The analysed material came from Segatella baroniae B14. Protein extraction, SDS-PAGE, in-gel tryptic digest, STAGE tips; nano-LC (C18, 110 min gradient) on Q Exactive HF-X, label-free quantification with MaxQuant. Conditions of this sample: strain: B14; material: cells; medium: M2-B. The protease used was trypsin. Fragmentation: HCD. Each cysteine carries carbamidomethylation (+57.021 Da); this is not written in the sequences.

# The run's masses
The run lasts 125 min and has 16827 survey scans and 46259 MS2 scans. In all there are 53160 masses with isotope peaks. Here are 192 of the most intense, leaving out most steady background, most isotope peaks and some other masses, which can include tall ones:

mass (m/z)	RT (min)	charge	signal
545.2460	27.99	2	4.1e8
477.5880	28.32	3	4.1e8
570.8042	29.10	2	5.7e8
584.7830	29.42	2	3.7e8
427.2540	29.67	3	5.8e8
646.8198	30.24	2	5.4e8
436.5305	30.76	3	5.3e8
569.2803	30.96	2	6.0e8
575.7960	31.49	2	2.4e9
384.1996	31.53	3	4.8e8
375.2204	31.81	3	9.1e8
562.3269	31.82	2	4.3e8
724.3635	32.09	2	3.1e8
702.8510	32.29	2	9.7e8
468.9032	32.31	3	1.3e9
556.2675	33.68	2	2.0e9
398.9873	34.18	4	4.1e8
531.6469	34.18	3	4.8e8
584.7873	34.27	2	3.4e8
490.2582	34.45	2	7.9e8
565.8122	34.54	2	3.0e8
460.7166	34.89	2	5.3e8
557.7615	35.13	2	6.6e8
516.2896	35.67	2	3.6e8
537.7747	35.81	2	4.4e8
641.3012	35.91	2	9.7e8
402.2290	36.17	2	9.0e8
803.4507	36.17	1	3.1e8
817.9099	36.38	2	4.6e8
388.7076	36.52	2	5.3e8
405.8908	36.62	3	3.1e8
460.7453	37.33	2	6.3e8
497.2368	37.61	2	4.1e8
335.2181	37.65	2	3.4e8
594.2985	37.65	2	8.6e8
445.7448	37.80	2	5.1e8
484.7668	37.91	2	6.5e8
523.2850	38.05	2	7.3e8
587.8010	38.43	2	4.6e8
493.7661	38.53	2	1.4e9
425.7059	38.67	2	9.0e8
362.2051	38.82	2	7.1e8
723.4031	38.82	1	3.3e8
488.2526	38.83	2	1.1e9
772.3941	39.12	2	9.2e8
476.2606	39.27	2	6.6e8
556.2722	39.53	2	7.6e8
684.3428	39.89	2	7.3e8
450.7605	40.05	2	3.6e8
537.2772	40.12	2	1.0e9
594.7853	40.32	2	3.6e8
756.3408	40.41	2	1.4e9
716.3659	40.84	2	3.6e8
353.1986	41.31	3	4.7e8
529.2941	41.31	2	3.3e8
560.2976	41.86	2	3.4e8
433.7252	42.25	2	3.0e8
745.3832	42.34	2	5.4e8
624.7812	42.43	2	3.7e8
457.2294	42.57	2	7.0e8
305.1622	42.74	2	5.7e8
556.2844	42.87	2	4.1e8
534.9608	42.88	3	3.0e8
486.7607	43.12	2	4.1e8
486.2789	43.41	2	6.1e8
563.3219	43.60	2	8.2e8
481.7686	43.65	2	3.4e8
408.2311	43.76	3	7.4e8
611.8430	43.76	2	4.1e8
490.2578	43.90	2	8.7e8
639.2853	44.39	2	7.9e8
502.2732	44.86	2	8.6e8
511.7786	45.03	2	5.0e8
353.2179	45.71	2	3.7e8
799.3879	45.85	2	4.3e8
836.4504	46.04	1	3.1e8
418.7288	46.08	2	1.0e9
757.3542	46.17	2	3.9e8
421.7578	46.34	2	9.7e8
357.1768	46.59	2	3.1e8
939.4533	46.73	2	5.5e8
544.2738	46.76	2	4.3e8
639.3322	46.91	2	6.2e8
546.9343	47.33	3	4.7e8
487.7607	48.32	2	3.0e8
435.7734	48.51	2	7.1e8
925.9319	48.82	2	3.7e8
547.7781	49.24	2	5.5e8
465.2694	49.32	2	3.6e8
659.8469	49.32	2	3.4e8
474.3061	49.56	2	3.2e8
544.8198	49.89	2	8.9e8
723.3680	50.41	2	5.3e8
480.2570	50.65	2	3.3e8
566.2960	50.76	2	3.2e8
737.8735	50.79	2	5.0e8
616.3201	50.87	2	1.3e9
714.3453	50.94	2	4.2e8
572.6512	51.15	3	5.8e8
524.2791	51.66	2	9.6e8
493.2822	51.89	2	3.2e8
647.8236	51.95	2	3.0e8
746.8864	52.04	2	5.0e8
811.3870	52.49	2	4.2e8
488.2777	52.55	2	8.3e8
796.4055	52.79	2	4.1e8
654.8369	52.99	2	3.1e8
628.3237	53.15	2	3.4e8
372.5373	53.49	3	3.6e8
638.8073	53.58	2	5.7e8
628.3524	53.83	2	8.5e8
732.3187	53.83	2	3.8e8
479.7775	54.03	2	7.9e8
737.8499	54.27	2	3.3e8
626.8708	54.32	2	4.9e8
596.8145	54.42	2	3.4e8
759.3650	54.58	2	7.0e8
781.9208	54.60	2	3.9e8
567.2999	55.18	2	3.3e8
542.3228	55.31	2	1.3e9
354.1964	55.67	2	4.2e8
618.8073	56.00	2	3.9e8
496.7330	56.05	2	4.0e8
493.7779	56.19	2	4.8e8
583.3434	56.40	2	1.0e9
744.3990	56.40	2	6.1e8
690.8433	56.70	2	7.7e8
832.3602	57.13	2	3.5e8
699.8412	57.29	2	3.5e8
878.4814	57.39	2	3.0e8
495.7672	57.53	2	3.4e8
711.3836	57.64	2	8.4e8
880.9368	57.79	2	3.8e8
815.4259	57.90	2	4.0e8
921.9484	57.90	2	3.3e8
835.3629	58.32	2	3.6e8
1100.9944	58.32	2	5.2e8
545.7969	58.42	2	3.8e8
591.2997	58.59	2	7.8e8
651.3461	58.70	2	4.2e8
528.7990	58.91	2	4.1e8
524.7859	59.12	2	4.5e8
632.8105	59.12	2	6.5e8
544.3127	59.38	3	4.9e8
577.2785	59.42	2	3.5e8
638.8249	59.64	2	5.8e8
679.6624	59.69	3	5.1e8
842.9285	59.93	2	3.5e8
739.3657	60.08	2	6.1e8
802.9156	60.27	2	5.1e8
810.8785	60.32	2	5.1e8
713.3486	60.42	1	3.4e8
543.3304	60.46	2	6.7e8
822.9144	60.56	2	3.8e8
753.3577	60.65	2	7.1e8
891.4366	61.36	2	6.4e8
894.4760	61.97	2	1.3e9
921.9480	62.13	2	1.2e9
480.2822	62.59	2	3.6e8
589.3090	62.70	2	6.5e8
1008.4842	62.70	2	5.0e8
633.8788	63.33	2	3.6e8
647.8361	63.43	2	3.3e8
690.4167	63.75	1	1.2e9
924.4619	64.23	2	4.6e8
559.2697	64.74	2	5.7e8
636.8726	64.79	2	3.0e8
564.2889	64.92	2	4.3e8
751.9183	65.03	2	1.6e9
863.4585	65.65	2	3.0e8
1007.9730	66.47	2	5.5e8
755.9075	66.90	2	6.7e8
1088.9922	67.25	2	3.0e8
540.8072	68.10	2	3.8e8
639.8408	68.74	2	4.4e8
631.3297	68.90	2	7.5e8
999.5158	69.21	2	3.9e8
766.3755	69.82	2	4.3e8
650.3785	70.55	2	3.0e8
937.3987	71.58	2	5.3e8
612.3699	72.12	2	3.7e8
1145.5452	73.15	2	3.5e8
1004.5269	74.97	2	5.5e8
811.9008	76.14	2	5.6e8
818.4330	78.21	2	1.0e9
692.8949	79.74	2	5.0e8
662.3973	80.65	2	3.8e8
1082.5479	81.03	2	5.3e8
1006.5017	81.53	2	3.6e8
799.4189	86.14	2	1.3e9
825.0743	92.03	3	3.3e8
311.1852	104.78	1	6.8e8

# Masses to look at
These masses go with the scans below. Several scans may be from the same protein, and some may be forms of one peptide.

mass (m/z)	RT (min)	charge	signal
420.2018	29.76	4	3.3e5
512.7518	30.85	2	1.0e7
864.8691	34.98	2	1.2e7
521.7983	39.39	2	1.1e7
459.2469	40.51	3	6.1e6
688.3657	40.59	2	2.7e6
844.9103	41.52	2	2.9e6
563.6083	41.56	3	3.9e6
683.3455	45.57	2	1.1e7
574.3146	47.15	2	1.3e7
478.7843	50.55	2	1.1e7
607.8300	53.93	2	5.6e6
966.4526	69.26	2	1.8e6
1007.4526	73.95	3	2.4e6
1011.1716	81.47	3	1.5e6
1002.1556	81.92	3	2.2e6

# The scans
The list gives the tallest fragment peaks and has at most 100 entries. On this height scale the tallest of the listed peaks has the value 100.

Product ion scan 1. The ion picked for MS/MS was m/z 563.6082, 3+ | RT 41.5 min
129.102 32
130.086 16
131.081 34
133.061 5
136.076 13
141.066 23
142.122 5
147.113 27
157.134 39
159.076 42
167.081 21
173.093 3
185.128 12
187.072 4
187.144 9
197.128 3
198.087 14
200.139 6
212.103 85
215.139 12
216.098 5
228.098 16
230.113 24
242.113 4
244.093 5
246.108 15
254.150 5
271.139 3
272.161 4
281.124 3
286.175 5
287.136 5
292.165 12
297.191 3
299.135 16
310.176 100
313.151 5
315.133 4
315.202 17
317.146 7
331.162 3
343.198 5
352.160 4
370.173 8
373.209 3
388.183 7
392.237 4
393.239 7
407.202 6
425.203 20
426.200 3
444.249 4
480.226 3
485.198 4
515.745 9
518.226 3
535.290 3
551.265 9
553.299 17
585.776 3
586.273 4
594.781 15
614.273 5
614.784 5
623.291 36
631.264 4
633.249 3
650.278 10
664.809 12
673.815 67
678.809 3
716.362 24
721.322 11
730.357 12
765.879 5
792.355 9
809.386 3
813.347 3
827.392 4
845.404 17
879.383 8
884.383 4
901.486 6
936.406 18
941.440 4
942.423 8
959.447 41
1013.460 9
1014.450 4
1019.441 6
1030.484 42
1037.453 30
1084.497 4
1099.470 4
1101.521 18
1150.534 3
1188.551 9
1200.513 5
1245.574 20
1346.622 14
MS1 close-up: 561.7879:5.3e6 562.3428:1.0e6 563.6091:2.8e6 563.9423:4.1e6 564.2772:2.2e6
Likeliest peptide: ASAITGSAANEYKDYK
Probability: 0.99
Close rivals: none close
Source protein: Putative lipoprotein (PBR_0387, D8DV15, Segatella baroniae)
Ions assigned:
y1-H2O: 129.102
y1-NH3: 130.086
a2: 131.081
Imm-Y: 136.076
b2-H2O: 141.066
y1: 147.113
int. AI-CO: 157.134
b2: 159.076
int. AI: 185.128
int. IT-CO: 187.144
int. IT-H2O: 197.128
int. GSA-H2O: 198.087
b3-H2O: 212.103
int. IT: 215.139
int. GSA: 216.098
int. TGS-H2O: 228.098
b3: 230.113
int. NE: 244.093
int. TGS: 246.108
int. SAI-H2O: 254.150
int. SAI: 272.161
int. AIT: 286.175
int. GSAA: 287.136
y2-H2O: 292.165
y2: 310.176
a4: 315.202
int. TGSA: 317.146
b4: 343.198
int. SAIT: 373.209
y3: 425.203
b5: 444.249
y7++: 480.226
y8++: 515.745
y4-H2O: 535.290
y9++: 551.265
y4: 553.299
y10-H2O++: 585.776
y10-NH3++: 586.273
y10++: 594.781
y11-NH3++: 614.784
y11++: 623.291
y12-H2O++: 664.809
y12++: 673.815
y5: 716.362
y13++: 730.357
y14++: 765.879
y15++: 809.386
b10-NH3: 827.392
y6: 845.404
y7-H2O: 941.440
y7-NH3: 942.423
y7: 959.447
y8-NH3: 1013.460
y8: 1030.484
y9-NH3: 1084.497
y9: 1101.521
y10: 1188.551
y11: 1245.574
y12: 1346.622

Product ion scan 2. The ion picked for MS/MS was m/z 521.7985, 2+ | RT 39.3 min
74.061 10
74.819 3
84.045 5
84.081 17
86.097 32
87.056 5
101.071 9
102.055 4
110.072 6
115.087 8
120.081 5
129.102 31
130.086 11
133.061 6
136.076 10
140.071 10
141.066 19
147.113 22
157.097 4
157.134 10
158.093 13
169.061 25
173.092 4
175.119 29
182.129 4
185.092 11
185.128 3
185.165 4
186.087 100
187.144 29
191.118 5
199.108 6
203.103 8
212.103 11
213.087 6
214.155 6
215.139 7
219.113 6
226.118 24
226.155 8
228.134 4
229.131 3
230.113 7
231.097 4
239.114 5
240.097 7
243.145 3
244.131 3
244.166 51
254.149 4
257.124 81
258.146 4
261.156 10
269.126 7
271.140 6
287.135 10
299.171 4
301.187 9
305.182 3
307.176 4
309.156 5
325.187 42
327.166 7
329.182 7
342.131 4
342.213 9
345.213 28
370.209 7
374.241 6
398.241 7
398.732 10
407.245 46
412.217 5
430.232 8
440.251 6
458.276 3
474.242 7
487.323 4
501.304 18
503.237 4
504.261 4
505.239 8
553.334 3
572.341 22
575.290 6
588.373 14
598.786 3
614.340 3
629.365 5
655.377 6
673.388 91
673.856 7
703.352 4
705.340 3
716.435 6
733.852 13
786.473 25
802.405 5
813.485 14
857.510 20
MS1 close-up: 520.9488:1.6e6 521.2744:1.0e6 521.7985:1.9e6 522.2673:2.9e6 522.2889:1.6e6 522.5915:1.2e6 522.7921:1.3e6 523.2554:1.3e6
Likeliest peptide: ANAITAGVTPK
Probability: 0.99
Close rivals: none close
Source protein: Putative lipoprotein (PBR_0387, D8DV15, Segatella baroniae)
Ions assigned:
Imm-T: 74.061
Imm-K-NH3: 84.081
Imm-L/I: 86.097
Imm-N: 87.056
y1-H2O: 129.102
y1-NH3: 130.086
y1: 147.113
int. GV: 157.097
int. AI-CO: 157.134
a2: 158.093
b2-NH3: 169.061
int. TA: 173.092
int. AI: 185.128
b2: 186.087
int. IT-CO: 187.144
int. TP: 199.108
int. TAG-H2O: 212.103
int. IT: 215.139
y2-H2O: 226.155
int. AGV: 228.134
a3: 229.131
int. TAG: 230.113
b3-H2O: 239.114
b3-NH3: 240.097
y2: 244.166
b3: 257.124
int. GVT: 258.146
int. NAI: 299.171
int. TAGV: 329.182
a4: 342.213
y3: 345.213
b4: 370.209
y5: 501.304
y6: 572.341
y7-H2O: 655.377
y7: 673.388
y8: 786.473
y9: 857.510

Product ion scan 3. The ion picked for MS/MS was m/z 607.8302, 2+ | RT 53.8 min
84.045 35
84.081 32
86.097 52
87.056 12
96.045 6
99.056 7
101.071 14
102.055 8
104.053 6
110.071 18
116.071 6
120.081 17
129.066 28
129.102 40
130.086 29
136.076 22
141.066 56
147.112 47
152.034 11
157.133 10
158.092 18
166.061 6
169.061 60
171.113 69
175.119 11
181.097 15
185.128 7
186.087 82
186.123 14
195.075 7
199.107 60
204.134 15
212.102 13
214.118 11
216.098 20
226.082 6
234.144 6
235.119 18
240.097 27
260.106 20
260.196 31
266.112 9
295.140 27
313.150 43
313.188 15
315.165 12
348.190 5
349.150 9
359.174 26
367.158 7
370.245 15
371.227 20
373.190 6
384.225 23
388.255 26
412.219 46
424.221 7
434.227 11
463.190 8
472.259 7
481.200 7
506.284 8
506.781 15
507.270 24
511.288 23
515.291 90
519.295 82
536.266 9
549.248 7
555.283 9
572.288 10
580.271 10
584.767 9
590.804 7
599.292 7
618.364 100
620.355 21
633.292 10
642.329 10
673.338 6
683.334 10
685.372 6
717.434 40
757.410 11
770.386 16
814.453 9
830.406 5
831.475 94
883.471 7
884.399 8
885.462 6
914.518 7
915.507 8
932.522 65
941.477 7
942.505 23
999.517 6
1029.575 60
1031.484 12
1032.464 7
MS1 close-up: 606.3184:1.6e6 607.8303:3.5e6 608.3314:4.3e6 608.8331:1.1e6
Likeliest peptide: ANPTNVVMQIK
Probability: 0.99
Close rivals: none close
Source protein: Putative lipoprotein (PBR_0387, D8DV15, Segatella baroniae)
Ions assigned:
Imm-Q-NH3: 84.045
Imm-K-NH3: 84.081
Imm-L/I: 86.097
Imm-N: 87.056
Imm-Q: 101.071
Imm-M: 104.053
y1-H2O: 129.102
y1-NH3: 130.086
y1: 147.112
a2: 158.092
b2-NH3: 169.061
int. PT-CO: 171.113
int. PT-H2O: 181.097
b2: 186.087
int. NV-CO: 186.123
int. PT: 199.107
int. NP: 212.102
int. NV: 214.118
int. TN: 216.098
int. MQ: 260.106
y2: 260.196
b3-NH3: 266.112
int. NPT-H2O: 295.140
int. NPT: 313.150
int. NVV: 313.188
int. TNV: 315.165
int. VMQ: 359.174
b4-NH3: 367.158
y3-H2O: 370.245
y3-NH3: 371.227
int. MQI: 373.190
y3: 388.255
int. PTNV: 412.219
int. VMQI: 472.259
b5-NH3: 481.200
y9-H2O++: 506.284
y9-NH3++: 506.781
int. PTNVV: 511.288
y9++: 515.291
y4: 519.295
b6-NH3: 580.271
y5: 618.364
int. PTNVVM: 642.329
y6: 717.434
y7-NH3: 814.453
y7: 831.475
y8-H2O: 914.518
y8: 932.522
y9: 1029.575
Probable second peptide in the scan: LANSFFSNTSK/2 at m/z 608.30, with b2 185.128, y2 234.144, y5 536.266, y6 683.334, y7 830.406, y9 1031.484

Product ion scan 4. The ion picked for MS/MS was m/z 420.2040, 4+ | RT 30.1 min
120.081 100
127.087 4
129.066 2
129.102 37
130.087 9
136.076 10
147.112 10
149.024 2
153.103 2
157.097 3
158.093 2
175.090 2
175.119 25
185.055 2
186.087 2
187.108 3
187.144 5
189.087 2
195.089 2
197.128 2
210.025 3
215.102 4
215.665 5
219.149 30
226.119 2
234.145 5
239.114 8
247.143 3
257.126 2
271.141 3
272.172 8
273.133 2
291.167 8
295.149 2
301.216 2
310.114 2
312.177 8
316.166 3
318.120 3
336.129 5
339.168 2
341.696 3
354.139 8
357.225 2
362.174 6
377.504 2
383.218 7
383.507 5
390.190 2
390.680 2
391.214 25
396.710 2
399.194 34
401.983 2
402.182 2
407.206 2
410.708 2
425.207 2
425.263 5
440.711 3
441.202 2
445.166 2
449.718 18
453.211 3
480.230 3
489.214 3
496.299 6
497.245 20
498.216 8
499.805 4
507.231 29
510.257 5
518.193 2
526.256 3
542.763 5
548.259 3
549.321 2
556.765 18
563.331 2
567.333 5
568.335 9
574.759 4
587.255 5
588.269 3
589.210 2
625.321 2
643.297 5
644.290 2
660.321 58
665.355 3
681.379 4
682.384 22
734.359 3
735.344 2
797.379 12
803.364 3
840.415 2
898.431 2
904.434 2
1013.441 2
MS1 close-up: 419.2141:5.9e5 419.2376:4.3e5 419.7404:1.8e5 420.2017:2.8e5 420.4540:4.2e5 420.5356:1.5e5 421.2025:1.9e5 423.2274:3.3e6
Likeliest peptide: DDKDDNQKVDLTGSK
Probability: 0.65
Close rivals: none close
Source protein: Putative lipoprotein (PBR_0387, D8DV15, Segatella baroniae), if the peptide is right
Ions assigned:
y1-H2O: 129.102
y1-NH3: 130.087
y1: 147.112
y2: 234.145
y3: 291.167
b10++: 587.255
b5: 589.210
y12++: 660.321
Probable second peptide in the scan: FVDTHYNAHR/3 at m/z 420.54, with y1 175.119, b2 247.143, y2 312.177, b3 362.174, y3 383.218, y6 797.379, y7 898.431

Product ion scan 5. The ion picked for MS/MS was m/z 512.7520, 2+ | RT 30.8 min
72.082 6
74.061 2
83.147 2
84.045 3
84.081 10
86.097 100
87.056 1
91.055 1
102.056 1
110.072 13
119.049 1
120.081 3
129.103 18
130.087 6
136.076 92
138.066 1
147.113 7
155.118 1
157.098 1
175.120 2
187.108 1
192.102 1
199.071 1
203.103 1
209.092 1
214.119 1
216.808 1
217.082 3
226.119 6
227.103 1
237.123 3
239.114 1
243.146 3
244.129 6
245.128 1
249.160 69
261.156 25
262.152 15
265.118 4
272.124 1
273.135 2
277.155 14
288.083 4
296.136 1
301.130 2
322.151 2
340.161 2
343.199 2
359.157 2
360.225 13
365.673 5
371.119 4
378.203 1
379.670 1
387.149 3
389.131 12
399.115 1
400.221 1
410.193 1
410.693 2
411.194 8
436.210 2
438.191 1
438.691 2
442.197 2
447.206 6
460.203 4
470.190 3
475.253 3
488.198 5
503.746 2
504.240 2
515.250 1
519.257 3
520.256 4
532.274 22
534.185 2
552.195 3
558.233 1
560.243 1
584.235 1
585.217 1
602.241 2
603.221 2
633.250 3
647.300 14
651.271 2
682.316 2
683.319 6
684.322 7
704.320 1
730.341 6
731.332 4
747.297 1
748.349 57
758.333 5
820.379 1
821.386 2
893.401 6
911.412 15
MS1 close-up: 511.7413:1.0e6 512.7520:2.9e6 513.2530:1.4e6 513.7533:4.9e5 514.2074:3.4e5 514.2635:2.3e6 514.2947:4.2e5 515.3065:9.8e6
Likeliest peptide: IYTDGDVNK
Probability: 0.99
Close rivals: none close
Source protein: Putative lipoprotein (PBR_0387, D8DV15, Segatella baroniae)
Ions assigned:
Imm-V: 72.082
Imm-T: 74.061
Imm-K-NH3: 84.081
Imm-L/I: 86.097
Imm-N: 87.056
y1-H2O: 129.103
y1-NH3: 130.087
Imm-Y: 136.076
y1: 147.113
int. TD-H2O: 199.071
int. VN: 214.119
int. TD: 217.082
int. YT-CO: 237.123
y2-H2O: 243.146
y2-NH3: 244.129
a2: 249.160
y2: 261.156
int. YT: 265.118
int. GDV: 272.124
b2: 277.155
int. DGD: 288.083
y3-NH3: 343.199
y3: 360.225
y7-H2O++: 365.673
b3: 378.203
int. DGDV: 387.149
int. TDGD: 389.131
y8-H2O++: 447.206
y4: 475.253
precursor-H2O++: 503.746
precursor-NH3++: 504.240
y5-NH3: 515.250
y5: 532.274
y6: 647.300
y7-H2O: 730.341
y7: 748.349
y8-H2O: 893.401
y8: 911.412

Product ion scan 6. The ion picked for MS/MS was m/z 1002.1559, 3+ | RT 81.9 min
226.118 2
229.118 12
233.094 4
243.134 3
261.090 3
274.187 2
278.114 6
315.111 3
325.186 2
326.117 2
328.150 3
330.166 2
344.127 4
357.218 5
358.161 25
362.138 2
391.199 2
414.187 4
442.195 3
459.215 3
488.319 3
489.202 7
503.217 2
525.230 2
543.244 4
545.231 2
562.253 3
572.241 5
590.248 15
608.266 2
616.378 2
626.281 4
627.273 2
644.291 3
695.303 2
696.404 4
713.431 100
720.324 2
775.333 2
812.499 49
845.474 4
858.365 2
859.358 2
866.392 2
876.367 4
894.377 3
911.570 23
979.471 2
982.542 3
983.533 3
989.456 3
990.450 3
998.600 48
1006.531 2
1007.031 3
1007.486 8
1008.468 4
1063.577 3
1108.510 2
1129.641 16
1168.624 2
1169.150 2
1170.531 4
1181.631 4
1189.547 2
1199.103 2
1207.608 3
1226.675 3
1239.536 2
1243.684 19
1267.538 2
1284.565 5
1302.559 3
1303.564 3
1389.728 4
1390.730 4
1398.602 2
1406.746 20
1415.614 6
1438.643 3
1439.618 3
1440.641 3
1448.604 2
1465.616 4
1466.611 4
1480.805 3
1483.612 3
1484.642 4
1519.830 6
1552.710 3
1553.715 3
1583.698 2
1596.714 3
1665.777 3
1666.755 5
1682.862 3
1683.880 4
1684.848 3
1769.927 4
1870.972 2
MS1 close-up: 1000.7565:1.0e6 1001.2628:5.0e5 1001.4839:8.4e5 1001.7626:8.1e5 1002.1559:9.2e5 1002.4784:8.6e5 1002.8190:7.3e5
Likeliest peptide: DLEMTPETNTTSYIYNMSVVPQTLVR with an M+2 precursor
Probability: 0.99
Close rivals: none close
Source protein: Putative lipoprotein (PBR_0387, D8DV15, Segatella baroniae)
Ions assigned:
int. PQ: 226.118
b2: 229.118
int. MT: 233.094
int. LE: 243.134
int. EM: 261.090
y2: 274.187
int. YN: 278.114
int. VPQ: 325.186
int. TPE: 328.150
a3: 330.166
int. EMT-H2O: 344.127
y6++: 357.218
b3: 358.161
int. EMT: 362.138
int. IYN: 391.199
int. PETN: 442.195
y4: 488.319
b4: 489.202
int. PETNT: 543.244
a5: 562.253
b5-H2O: 572.241
b5: 590.248
y5: 616.378
int. PETNTT: 644.291
y6-NH3: 696.404
y6: 713.431
y7: 812.499
y8: 911.570
y9: 998.600
y10: 1129.641
y11: 1243.684
b12-H2O: 1302.559
b12-H2O 13C: 1303.564
y12-NH3: 1389.728
y12-NH3 13C: 1390.730
y12: 1406.746
b13-H2O: 1465.616
b13-NH3: 1466.611
y13: 1519.830
b14: 1596.714
y15: 1769.927
y16: 1870.972

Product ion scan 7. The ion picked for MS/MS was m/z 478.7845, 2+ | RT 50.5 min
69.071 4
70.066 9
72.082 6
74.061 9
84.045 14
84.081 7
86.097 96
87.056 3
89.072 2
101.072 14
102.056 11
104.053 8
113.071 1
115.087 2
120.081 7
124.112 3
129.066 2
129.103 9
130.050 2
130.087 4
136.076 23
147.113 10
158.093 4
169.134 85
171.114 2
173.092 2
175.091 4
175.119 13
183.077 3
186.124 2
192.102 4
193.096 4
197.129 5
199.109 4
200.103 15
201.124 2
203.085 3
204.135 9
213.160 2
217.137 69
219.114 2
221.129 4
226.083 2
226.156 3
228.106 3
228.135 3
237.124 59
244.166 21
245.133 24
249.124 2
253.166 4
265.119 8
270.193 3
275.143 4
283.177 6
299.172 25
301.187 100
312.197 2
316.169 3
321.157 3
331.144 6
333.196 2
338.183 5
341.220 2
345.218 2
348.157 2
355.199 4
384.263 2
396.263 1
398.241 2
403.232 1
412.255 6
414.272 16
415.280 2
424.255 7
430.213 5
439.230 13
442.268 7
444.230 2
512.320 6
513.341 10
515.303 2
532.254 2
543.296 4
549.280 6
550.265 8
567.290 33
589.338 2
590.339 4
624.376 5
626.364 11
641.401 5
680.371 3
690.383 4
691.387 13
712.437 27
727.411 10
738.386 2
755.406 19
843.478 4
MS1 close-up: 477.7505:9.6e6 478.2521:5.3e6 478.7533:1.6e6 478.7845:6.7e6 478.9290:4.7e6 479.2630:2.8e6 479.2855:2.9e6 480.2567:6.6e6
Likeliest peptide: LMAQVLPGK
Probability: 0.99
Close rivals: none close
Source protein: Putative lipoprotein (PBR_0387, D8DV15, Segatella baroniae)
Ions assigned:
Imm-P: 70.066
Imm-V: 72.082
Imm-Q-NH3: 84.045
Imm-K-NH3: 84.081
Imm-L/I: 86.097
Imm-Q: 101.072
Imm-M: 104.053
y1-H2O: 129.103
y1-NH3: 130.087
y1: 147.113
int. MA-CO: 175.091
y2-H2O: 186.124
int. AQ: 200.103
int. MA: 203.085
y2: 204.135
int. VL: 213.160
a2: 217.137
int. QV: 228.135
b2: 245.133
y3-H2O: 283.177
int. AQV: 299.172
y3: 301.187
b3: 316.169
int. MAQ: 331.144
int. QVL: 341.220
y4-H2O: 396.263
int. AQVL: 412.255
y4: 414.272
int. MAQV: 430.213
b4: 444.230
y5: 513.341
a5: 515.303
b5: 543.296
y6-NH3: 624.376
y6: 641.401
y7: 712.437
y8: 843.478

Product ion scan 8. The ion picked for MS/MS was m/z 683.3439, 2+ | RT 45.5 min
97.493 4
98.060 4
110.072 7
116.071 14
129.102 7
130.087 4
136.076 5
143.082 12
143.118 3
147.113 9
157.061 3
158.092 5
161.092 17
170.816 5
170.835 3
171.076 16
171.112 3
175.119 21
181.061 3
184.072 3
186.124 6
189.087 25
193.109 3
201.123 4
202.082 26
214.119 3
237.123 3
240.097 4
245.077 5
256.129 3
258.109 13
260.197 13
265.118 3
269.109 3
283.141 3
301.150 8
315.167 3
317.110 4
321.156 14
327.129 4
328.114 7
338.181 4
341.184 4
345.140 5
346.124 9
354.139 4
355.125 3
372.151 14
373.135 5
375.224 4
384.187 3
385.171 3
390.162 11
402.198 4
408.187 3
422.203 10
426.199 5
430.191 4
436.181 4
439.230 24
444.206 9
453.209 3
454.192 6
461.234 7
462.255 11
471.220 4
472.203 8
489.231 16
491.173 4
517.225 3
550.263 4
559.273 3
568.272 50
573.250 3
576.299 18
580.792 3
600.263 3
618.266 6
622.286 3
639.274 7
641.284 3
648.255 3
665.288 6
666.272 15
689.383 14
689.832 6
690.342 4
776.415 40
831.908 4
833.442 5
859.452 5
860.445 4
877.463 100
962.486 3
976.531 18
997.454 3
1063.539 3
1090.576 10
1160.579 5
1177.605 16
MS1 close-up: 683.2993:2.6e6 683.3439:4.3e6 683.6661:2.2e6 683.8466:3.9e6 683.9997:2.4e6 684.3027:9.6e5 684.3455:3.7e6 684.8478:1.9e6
Likeliest peptide: STSNVTSLNSDLK
Probability: 0.99
Close rivals: none close
Source protein: Putative lipoprotein (PBR_0387, D8DV15, Segatella baroniae)
Ions assigned:
y1-H2O: 129.102
y1-NH3: 130.087
y1: 147.113
a2: 161.092
b2-H2O: 171.076
int. SN-H2O: 184.072
int. NV-CO: 186.124
b2: 189.087
int. VT: 201.123
int. SN: 202.082
int. NV: 214.119
b3-H2O: 258.109
y2: 260.197
int. SNV-H2O: 283.141
int. SNV: 301.150
int. NVT: 315.167
int. NSD: 317.110
b4-H2O: 372.151
b4-NH3: 373.135
y3: 375.224
b4: 390.162
int. TSNV: 402.198
int. LNSD: 430.191
a5: 461.234
y4: 462.255
b5-H2O: 471.220
b5-NH3: 472.203
b5: 489.231
y5-NH3: 559.273
b6-NH3: 573.250
y5: 576.299
y11-NH3++: 580.792
y6: 689.383
y7: 776.415
y8-H2O: 859.452
y8: 877.463
y9: 976.531
y10: 1090.576
y11-NH3: 1160.579
y11: 1177.605
Probable second peptide in the scan: ESGLGNISNNTENTSDKLR/3 at m/z 683.67, with y1 175.119, b5 444.206, y7 833.442, y8 962.486, y9 1063.539

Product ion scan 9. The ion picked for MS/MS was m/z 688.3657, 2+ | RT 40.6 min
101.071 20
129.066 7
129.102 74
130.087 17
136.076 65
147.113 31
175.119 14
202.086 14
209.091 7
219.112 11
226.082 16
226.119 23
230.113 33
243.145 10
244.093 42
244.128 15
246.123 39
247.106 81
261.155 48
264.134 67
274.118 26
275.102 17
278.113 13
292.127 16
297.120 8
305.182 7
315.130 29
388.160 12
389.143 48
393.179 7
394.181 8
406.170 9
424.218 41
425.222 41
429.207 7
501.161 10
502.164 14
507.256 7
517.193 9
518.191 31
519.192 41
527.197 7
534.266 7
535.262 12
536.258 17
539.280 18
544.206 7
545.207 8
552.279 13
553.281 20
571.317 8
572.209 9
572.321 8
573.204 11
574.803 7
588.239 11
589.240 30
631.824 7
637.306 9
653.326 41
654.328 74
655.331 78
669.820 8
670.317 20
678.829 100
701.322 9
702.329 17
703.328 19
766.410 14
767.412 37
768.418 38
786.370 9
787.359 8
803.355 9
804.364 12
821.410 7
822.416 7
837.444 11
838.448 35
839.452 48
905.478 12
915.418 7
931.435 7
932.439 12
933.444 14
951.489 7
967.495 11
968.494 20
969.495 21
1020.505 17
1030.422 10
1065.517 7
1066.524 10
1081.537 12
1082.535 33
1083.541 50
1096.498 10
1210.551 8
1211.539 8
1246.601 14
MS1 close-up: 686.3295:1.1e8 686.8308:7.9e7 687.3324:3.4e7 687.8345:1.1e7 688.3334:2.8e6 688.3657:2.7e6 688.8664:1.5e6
Likeliest peptide: INKDGEVLMATGK
Probability: 0.90
Close rivals: none close
Source protein: Putative lipoprotein (PBR_0387, D8DV15, Segatella baroniae)
Ions assigned:
y1-H2O: 129.102
y1-NH3: 130.087
y1: 147.113
y3: 305.182
y5: 507.256
y11++: 574.803
y12++: 631.824
y9: 905.478
y10: 1020.505

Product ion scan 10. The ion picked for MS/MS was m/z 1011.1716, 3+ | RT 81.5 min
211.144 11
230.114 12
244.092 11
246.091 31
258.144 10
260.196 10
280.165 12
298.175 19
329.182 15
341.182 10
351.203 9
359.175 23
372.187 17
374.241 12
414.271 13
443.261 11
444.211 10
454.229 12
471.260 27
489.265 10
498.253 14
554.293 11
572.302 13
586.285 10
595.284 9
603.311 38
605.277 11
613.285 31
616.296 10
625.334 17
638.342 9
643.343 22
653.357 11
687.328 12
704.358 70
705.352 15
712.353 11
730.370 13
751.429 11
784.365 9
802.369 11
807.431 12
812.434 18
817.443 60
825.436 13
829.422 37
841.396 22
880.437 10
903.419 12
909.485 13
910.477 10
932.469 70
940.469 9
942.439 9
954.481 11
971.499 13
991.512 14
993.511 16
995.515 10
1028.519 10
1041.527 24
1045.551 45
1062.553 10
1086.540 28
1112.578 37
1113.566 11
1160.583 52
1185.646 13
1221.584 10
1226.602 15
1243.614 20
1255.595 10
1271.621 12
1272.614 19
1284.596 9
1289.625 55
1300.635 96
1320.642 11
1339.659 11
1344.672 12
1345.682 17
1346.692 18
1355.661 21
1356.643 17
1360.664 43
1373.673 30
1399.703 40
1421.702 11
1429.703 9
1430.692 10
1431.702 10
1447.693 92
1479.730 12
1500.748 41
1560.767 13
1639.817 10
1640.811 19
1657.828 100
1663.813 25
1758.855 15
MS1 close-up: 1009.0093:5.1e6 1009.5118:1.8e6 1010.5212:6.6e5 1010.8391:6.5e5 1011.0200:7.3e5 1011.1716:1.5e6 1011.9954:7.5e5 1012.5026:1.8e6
Likeliest peptide: TGVNVTASIQDWTPISAEDLDLTNDNIK with an M+1 precursor
Probability: 0.99
Close rivals: none close
Source protein: Putative lipoprotein (PBR_0387, D8DV15, Segatella baroniae)
Ions assigned:
int. PI: 211.144
int. QD: 244.092
b3: 258.144
y2: 260.196
int. PIS-H2O: 280.165
int. PIS: 298.175
int. SIQ: 329.182
b4: 372.187
y3: 374.241
a5: 443.261
int. SIQD: 444.211
b5-NH3: 454.229
b5: 471.260
y4: 489.265
int. PISAE: 498.253
b6-H2O: 554.293
b6: 572.302
y5-NH3: 586.285
y5: 603.311
int. PISAED: 613.285
b7-H2O: 625.334
b7: 643.343
y6-NH3: 687.328
y6: 704.358
b8-H2O: 712.353
b8: 730.370
y7: 817.443
b9-H2O: 825.436
y15++: 829.422
y8: 932.469
b10-NH3: 954.481
b10: 971.499
y9-NH3: 1028.519
y9: 1045.551
b11: 1086.540
y10: 1160.583
y22-NH3++: 1221.584
b12-NH3: 1255.595
y11-H2O: 1271.621
b12: 1272.614
y11: 1289.625
a13: 1345.682
a13 13C: 1346.692
b13-H2O: 1355.661
b13-NH3: 1356.643
y12: 1360.664
b13: 1373.673
y13-H2O: 1429.703
y13: 1447.693
y14: 1560.767
y15-H2O: 1639.817
y15-NH3: 1640.811
y15: 1657.828
y16: 1758.855

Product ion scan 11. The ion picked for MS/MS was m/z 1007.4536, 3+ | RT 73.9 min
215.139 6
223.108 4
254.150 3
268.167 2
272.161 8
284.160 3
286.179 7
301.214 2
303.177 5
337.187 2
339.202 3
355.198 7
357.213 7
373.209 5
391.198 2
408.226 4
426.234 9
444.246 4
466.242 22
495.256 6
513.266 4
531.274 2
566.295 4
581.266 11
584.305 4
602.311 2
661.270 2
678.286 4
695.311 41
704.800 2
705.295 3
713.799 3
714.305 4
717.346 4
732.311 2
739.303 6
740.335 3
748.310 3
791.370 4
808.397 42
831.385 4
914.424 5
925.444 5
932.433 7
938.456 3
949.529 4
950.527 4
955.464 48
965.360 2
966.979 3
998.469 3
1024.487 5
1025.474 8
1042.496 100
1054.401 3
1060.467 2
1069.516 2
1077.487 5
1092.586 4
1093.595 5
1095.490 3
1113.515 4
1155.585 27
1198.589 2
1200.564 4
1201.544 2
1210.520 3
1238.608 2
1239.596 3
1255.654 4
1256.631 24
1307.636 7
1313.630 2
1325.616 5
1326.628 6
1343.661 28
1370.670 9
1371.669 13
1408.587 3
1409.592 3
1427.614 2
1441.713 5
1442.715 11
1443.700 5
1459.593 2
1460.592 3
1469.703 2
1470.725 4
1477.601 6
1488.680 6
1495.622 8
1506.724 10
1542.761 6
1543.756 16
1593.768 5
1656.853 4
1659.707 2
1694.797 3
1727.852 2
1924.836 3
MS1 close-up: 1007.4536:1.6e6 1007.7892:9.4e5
Likeliest peptide: TVATASADNTYDDTSYSTLSFLNDYQR with an M+1 precursor
Probability: 0.99
Close rivals: none close
Source protein: Putative lipoprotein (PBR_0387, D8DV15, Segatella baroniae)
Ions assigned:
int. TL: 215.139
b3-H2O: 254.150
b3: 272.161
y2: 303.177
b4-H2O: 355.198
b4: 373.209
b5-H2O: 426.234
b5: 444.246
y3: 466.242
b6-H2O: 513.266
b6: 531.274
y4: 581.266
b7-H2O: 584.305
b7: 602.311
y5-NH3: 678.286
y5: 695.311
b8: 717.346
y6-NH3: 791.370
y6: 808.397
b9: 831.385
b10-H2O: 914.424
b10: 932.433
y7: 955.464
y8-H2O: 1024.487
y8-NH3: 1025.474
y8: 1042.496
b11-H2O: 1077.487
b11: 1095.490
y9: 1155.585
b12: 1210.520
y10-H2O: 1238.608
y10-NH3: 1239.596
y10: 1256.631
y11-NH3: 1326.628
y11: 1343.661
b14-H2O: 1408.587
b14-H2O 13C: 1409.592
b15-H2O: 1495.622
y12: 1506.724
y13: 1593.768
y14: 1694.797

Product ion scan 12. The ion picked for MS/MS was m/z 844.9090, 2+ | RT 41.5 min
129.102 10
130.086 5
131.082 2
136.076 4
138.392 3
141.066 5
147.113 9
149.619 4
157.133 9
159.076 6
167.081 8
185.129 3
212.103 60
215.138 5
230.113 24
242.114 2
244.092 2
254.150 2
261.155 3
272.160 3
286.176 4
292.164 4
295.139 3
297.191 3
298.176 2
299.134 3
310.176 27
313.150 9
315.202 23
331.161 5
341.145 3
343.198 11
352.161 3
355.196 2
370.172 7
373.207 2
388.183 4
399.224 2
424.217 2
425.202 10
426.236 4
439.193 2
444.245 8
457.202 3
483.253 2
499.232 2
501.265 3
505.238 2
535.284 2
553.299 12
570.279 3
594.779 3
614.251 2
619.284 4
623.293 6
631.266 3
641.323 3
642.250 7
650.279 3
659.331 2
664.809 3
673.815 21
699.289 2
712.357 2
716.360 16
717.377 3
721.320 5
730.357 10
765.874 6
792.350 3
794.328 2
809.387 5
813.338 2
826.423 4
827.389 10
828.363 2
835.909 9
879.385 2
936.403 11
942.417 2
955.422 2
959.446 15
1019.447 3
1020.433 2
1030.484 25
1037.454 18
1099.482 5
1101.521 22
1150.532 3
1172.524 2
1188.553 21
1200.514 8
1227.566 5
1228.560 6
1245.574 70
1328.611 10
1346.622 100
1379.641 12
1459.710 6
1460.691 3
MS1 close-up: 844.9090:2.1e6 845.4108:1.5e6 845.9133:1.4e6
The same neutral mass as scan 1, at another charge and at about the same time. Recurring here: that scan's y10++, y11, y11++, y12, y12++, y13++, y14++ and y15++.
Likeliest peptide: ASAITGSAANEYKDYK
Probability: 0.99
Close rivals: none close
Source protein: Putative lipoprotein (PBR_0387, D8DV15, Segatella baroniae)
Ions assigned:
y1-H2O: 129.102
y1-NH3: 130.086
a2: 131.082
Imm-Y: 136.076
b2-H2O: 141.066
y1: 147.113
int. AI-CO: 157.133
b2: 159.076
int. AI: 185.129
b3-H2O: 212.103
int. IT: 215.138
b3: 230.113
int. NE: 244.092
int. SAI-H2O: 254.150
int. SAI: 272.160
int. AIT: 286.176
y2-H2O: 292.164
y2: 310.176
a4: 315.202
b4: 343.198
int. SAIT: 373.207
y3: 425.202
b5-H2O: 426.236
b5: 444.245
b6-H2O: 483.253
b6: 501.265
y4-H2O: 535.284
y4: 553.299
y10++: 594.779
y11++: 623.293
b8-H2O: 641.323
b8: 659.331
y12-H2O++: 664.809
y12++: 673.815
b9-H2O: 712.357
y5: 716.360
y13++: 730.357
y14++: 765.874
y15++: 809.387
b10-NH3: 827.389
precursor-H2O++: 835.909
y7-NH3: 942.417
y7: 959.446
y8: 1030.484
y9: 1101.521
y10: 1188.553
y11-H2O: 1227.566
y11-H2O 13C: 1228.560
y11: 1245.574
y12-H2O: 1328.611
y12: 1346.622
b14: 1379.641
y13: 1459.710

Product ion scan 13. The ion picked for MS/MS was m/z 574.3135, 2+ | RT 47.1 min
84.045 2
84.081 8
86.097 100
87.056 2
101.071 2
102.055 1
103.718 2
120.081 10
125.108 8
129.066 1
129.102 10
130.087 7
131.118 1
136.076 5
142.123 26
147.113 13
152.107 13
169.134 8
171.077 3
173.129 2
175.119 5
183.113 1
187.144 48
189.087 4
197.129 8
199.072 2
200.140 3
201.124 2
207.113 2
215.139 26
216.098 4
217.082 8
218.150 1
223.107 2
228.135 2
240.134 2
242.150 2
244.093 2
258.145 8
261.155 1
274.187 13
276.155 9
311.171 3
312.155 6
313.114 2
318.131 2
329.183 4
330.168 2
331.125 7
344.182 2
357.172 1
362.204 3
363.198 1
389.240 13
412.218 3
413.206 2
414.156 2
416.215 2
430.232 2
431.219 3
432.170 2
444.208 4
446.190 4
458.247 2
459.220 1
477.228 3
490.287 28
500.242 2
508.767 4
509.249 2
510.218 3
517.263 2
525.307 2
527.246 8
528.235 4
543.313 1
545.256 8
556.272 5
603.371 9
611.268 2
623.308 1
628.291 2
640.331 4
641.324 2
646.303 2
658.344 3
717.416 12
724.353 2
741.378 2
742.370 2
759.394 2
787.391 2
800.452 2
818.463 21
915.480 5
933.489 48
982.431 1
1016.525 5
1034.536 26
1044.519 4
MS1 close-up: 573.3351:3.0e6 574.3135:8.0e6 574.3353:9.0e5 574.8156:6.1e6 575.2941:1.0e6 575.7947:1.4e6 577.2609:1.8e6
Likeliest peptide: LTDTNITLEK
Probability: 0.99
Close rivals: none close
Source protein: Putative lipoprotein (PBR_0387, D8DV15, Segatella baroniae)
Ions assigned:
Imm-E-H2O: 84.045
Imm-K-NH3: 84.081
Imm-L/I: 86.097
Imm-N: 87.056
Imm-E: 102.055
y1-H2O: 129.102
y1-NH3: 130.087
y1: 147.113
a2: 187.144
int. TD-CO: 189.087
b2-H2O: 197.129
int. TD-H2O: 199.072
int. NI-CO: 200.140
b2: 215.139
int. TN: 216.098
int. TD: 217.082
int. NI: 228.135
y2-H2O: 258.145
y2: 276.155
b3-H2O: 312.155
int. DTN-H2O: 313.114
int. TDT: 318.131
b3: 330.168
int. DTN: 331.125
int. TLE: 344.182
y3: 389.240
b4-H2O: 413.206
int. TDTN: 432.170
int. DTNI: 444.208
y8-H2O++: 458.247
y4: 490.287
y9-H2O++: 508.767
a5: 517.263
b5-H2O: 527.246
b5-NH3: 528.235
b5: 545.256
y5: 603.371
b6-H2O: 640.331
b6: 658.344
y6: 717.416
b7-H2O: 741.378
b7-NH3: 742.370
b7: 759.394
y7-H2O: 800.452
y7: 818.463
y8-H2O: 915.480
y8: 933.489
y9-H2O: 1016.525
y9: 1034.536
Probable second peptide in the scan: LSQTLQISTR/2 at m/z 573.83, with y1 175.119, b2 201.124, b3 329.183, y3 363.198, b4 430.232, b5 543.313

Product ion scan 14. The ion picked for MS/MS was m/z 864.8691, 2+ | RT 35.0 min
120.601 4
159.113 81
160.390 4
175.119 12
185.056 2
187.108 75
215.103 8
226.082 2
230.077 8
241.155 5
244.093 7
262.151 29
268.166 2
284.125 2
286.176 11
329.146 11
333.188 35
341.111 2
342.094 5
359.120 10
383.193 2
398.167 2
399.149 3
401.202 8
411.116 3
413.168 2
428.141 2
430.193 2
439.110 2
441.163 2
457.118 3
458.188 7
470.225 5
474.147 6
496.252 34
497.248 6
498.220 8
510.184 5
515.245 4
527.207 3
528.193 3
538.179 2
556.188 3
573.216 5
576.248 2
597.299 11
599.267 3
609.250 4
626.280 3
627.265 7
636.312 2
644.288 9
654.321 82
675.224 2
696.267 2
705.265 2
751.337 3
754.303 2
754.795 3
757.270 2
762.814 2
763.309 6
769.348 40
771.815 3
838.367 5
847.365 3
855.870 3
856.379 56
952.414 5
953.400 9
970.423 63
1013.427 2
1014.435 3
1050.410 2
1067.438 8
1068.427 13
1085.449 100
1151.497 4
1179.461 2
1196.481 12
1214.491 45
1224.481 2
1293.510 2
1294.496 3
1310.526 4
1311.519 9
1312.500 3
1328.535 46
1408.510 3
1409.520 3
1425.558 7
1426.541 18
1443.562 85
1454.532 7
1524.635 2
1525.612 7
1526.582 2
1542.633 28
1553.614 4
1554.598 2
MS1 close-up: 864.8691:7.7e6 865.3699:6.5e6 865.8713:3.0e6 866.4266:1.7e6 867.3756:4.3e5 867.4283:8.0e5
Likeliest peptide: SVVDNEDNSDGTYASR
Probability: 0.99
Close rivals: none close
Source protein: Putative lipoprotein (PBR_0387, D8DV15, Segatella baroniae)
Ions assigned:
a2: 159.113
y1: 175.119
b2: 187.108
int. VD: 215.103
int. NE-H2O: 226.082
int. DN: 230.077
int. NE: 244.093
y2: 262.151
b3-H2O: 268.166
b3: 286.176
int. VDN: 329.146
y3: 333.188
int. DNE-H2O: 341.111
int. DNE: 359.120
b4-H2O: 383.193
b4: 401.202
int. VDNE: 458.188
int. DNED: 474.147
y4: 496.252
b5-NH3: 498.220
b5: 515.245
y5: 597.299
b6-H2O: 626.280
b6-NH3: 627.265
y6-H2O: 636.312
b6: 644.288
y6: 654.321
y7-H2O: 751.337
y14-H2O++: 762.814
y14-NH3++: 763.309
y7: 769.348
y14++: 771.815
y8-H2O: 838.367
precursor-H2O++: 855.870
y8: 856.379
y9-H2O: 952.414
y9-NH3: 953.400
y9: 970.423
y10-H2O: 1067.438
y10-NH3: 1068.427
y10: 1085.449
y11-H2O: 1196.481
y11: 1214.491
y12-H2O: 1310.526
y12-NH3: 1311.519
y12: 1328.535
y13-H2O: 1425.558
y13-NH3: 1426.541
y13: 1443.562
y14-NH3: 1525.612
y14: 1542.633

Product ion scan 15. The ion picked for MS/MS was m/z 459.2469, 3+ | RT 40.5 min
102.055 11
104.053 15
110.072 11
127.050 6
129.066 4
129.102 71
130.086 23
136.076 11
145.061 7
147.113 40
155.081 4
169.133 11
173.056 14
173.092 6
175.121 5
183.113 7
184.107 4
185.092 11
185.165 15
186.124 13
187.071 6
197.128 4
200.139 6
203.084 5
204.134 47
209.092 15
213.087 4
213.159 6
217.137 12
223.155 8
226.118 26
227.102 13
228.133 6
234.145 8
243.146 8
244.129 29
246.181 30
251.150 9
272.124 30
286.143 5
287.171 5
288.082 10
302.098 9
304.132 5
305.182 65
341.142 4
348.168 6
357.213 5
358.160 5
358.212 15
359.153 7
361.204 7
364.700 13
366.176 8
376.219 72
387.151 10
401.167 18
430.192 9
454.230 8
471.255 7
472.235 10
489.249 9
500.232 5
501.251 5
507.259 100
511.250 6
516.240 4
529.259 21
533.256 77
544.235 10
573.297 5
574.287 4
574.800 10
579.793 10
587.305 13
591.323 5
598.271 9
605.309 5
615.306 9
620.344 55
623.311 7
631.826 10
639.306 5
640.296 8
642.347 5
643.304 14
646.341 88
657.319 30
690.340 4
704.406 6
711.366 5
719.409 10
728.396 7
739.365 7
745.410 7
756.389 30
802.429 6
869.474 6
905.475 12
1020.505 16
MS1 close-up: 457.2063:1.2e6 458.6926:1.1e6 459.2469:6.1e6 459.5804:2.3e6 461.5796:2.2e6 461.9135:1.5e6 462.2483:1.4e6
The same neutral mass as scan 9, at another charge and at about the same time. The peaks in common include that scan's y1, y3, y5, y9, y10, y11++ and y12++.
Likeliest peptide: INKDGEVLMATGK
Probability: 0.99
Close rivals: none close
Source protein: Putative lipoprotein (PBR_0387, D8DV15, Segatella baroniae)
Ions assigned:
Imm-E: 102.055
Imm-M: 104.053
y1-H2O: 129.102
y1-NH3: 130.086
int. DG-CO: 145.061
y1: 147.113
int. AT-H2O: 155.081
int. DG: 173.056
int. AT: 173.092
int. VL-CO: 185.165
y2-H2O: 186.124
int. GE: 187.071
a2: 200.139
int. MA: 203.084
y2: 204.134
int. VL: 213.159
b2: 228.133
int. NK: 243.146
int. KD: 244.129
y3-H2O: 287.171
int. DGE: 302.098
int. MAT: 304.132
y3: 305.182
y4-H2O: 358.212
y4: 376.219
int. DGEV: 401.167
int. KDGE: 430.192
b4-NH3: 454.230
b4: 471.255
y5-H2O: 489.249
y5: 507.259
b5-NH3: 511.250
y11++: 574.800
y6: 620.344
y12-NH3++: 623.311
y12++: 631.826
b6-H2O: 639.306
b6-NH3: 640.296
b6: 657.319
y7: 719.409
a7: 728.396
b7-NH3: 739.365
b7: 756.389
b8: 869.474
y9: 905.475
y10: 1020.505

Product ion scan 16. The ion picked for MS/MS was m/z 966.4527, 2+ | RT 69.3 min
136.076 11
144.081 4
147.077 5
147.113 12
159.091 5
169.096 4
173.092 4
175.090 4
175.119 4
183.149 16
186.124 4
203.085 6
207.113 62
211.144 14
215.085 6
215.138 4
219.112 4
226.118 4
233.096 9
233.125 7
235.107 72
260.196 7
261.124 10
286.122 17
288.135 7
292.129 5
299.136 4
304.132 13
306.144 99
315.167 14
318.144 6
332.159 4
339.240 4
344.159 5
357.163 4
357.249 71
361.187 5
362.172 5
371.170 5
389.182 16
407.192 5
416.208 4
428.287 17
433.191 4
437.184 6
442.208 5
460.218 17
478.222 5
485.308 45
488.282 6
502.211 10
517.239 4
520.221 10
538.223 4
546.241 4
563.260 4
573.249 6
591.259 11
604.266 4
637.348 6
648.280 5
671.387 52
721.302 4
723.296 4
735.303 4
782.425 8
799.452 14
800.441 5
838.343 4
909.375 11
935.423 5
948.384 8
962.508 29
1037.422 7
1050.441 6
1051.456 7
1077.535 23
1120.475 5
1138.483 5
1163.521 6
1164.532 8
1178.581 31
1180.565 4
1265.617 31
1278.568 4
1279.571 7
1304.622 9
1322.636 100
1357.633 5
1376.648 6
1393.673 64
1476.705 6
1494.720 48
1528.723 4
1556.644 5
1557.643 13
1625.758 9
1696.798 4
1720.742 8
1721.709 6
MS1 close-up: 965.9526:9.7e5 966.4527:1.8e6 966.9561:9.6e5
Likeliest peptide: SFAMTAGSTDYQWGAPLK with an M+1 precursor
Probability: 0.99
Close rivals: none close
Source protein: Putative lipoprotein (PBR_0387, D8DV15, Segatella baroniae)
Ions assigned:
Imm-Y: 136.076
y1: 147.113
Imm-W: 159.091
int. AP: 169.096
int. TA: 173.092
int. AM-CO: 175.090
int. PL-CO: 183.149
int. AM: 203.085
a2: 207.113
int. PL: 211.144
int. MT-H2O: 215.085
int. FA: 219.112
int. GAP: 226.118
int. MT: 233.096
b2: 235.107
y2: 260.196
int. AMT-H2O: 286.122
b3-H2O: 288.135
int. YQ: 292.129
int. AMT: 304.132
b3: 306.144
y3-H2O: 339.240
y3: 357.249
y4: 428.287
b4: 437.184
y5: 485.308
b5-H2O: 520.221
b6-H2O: 591.259
b7-H2O: 648.280
y6: 671.387
y7-NH3: 782.425
y7: 799.452
y8: 962.508
y9: 1077.535
y10: 1178.581
y11: 1265.617
y12-H2O: 1304.622
y12: 1322.636
y13-NH3: 1376.648
y13: 1393.673
y14-H2O: 1476.705
y14: 1494.720
b15-H2O: 1556.644
b15-NH3: 1557.643
y15: 1625.758
y16: 1696.798

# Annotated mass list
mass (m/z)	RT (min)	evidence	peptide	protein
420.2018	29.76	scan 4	DDKDDNQKVDLTGSK (uncertain)	Putative lipoprotein (D8DV15), if the peptide is right
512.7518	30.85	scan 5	IYTDGDVNK	Putative lipoprotein (D8DV15)
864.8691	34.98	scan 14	SVVDNEDNSDGTYASR	Putative lipoprotein (D8DV15)
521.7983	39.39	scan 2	ANAITAGVTPK	Putative lipoprotein (D8DV15)
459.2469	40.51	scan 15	INKDGEVLMATGK	Putative lipoprotein (D8DV15)
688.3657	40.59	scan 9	INKDGEVLMATGK	Putative lipoprotein (D8DV15)
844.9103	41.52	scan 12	ASAITGSAANEYKDYK	Putative lipoprotein (D8DV15)
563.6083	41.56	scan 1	ASAITGSAANEYKDYK	Putative lipoprotein (D8DV15)
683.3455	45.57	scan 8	STSNVTSLNSDLK	Putative lipoprotein (D8DV15)
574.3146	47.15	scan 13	LTDTNITLEK	Putative lipoprotein (D8DV15)
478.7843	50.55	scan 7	LMAQVLPGK	Putative lipoprotein (D8DV15)
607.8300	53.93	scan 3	ANPTNVVMQIK	Putative lipoprotein (D8DV15)
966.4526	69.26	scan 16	SFAMTAGSTDYQWGAPLK with an M+1 precursor	Putative lipoprotein (D8DV15)
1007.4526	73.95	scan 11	TVATASADNTYDDTSYSTLSFLNDYQR with an M+1 precursor	Putative lipoprotein (D8DV15)
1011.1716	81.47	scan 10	TGVNVTASIQDWTPISAEDLDLTNDNIK with an M+1 precursor	Putative lipoprotein (D8DV15)
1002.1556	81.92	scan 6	DLEMTPETNTTSYIYNMSVVPQTLVR with an M+2 precursor	Putative lipoprotein (D8DV15)

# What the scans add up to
- Scans 1, 2, 3, 5, 6, 7, 8, 9, 10, 11, 12, 13, 14, 15 and 16: 13 peptides of Putative lipoprotein (PBR_0387, D8DV15, Segatella baroniae). These scans cover residues 54-64, 81-107, 272-305, 339-348, 361-388, 407-422, 440-481, 544-556 and 565-590 of its 680 residues. Scan 4 may belong here too.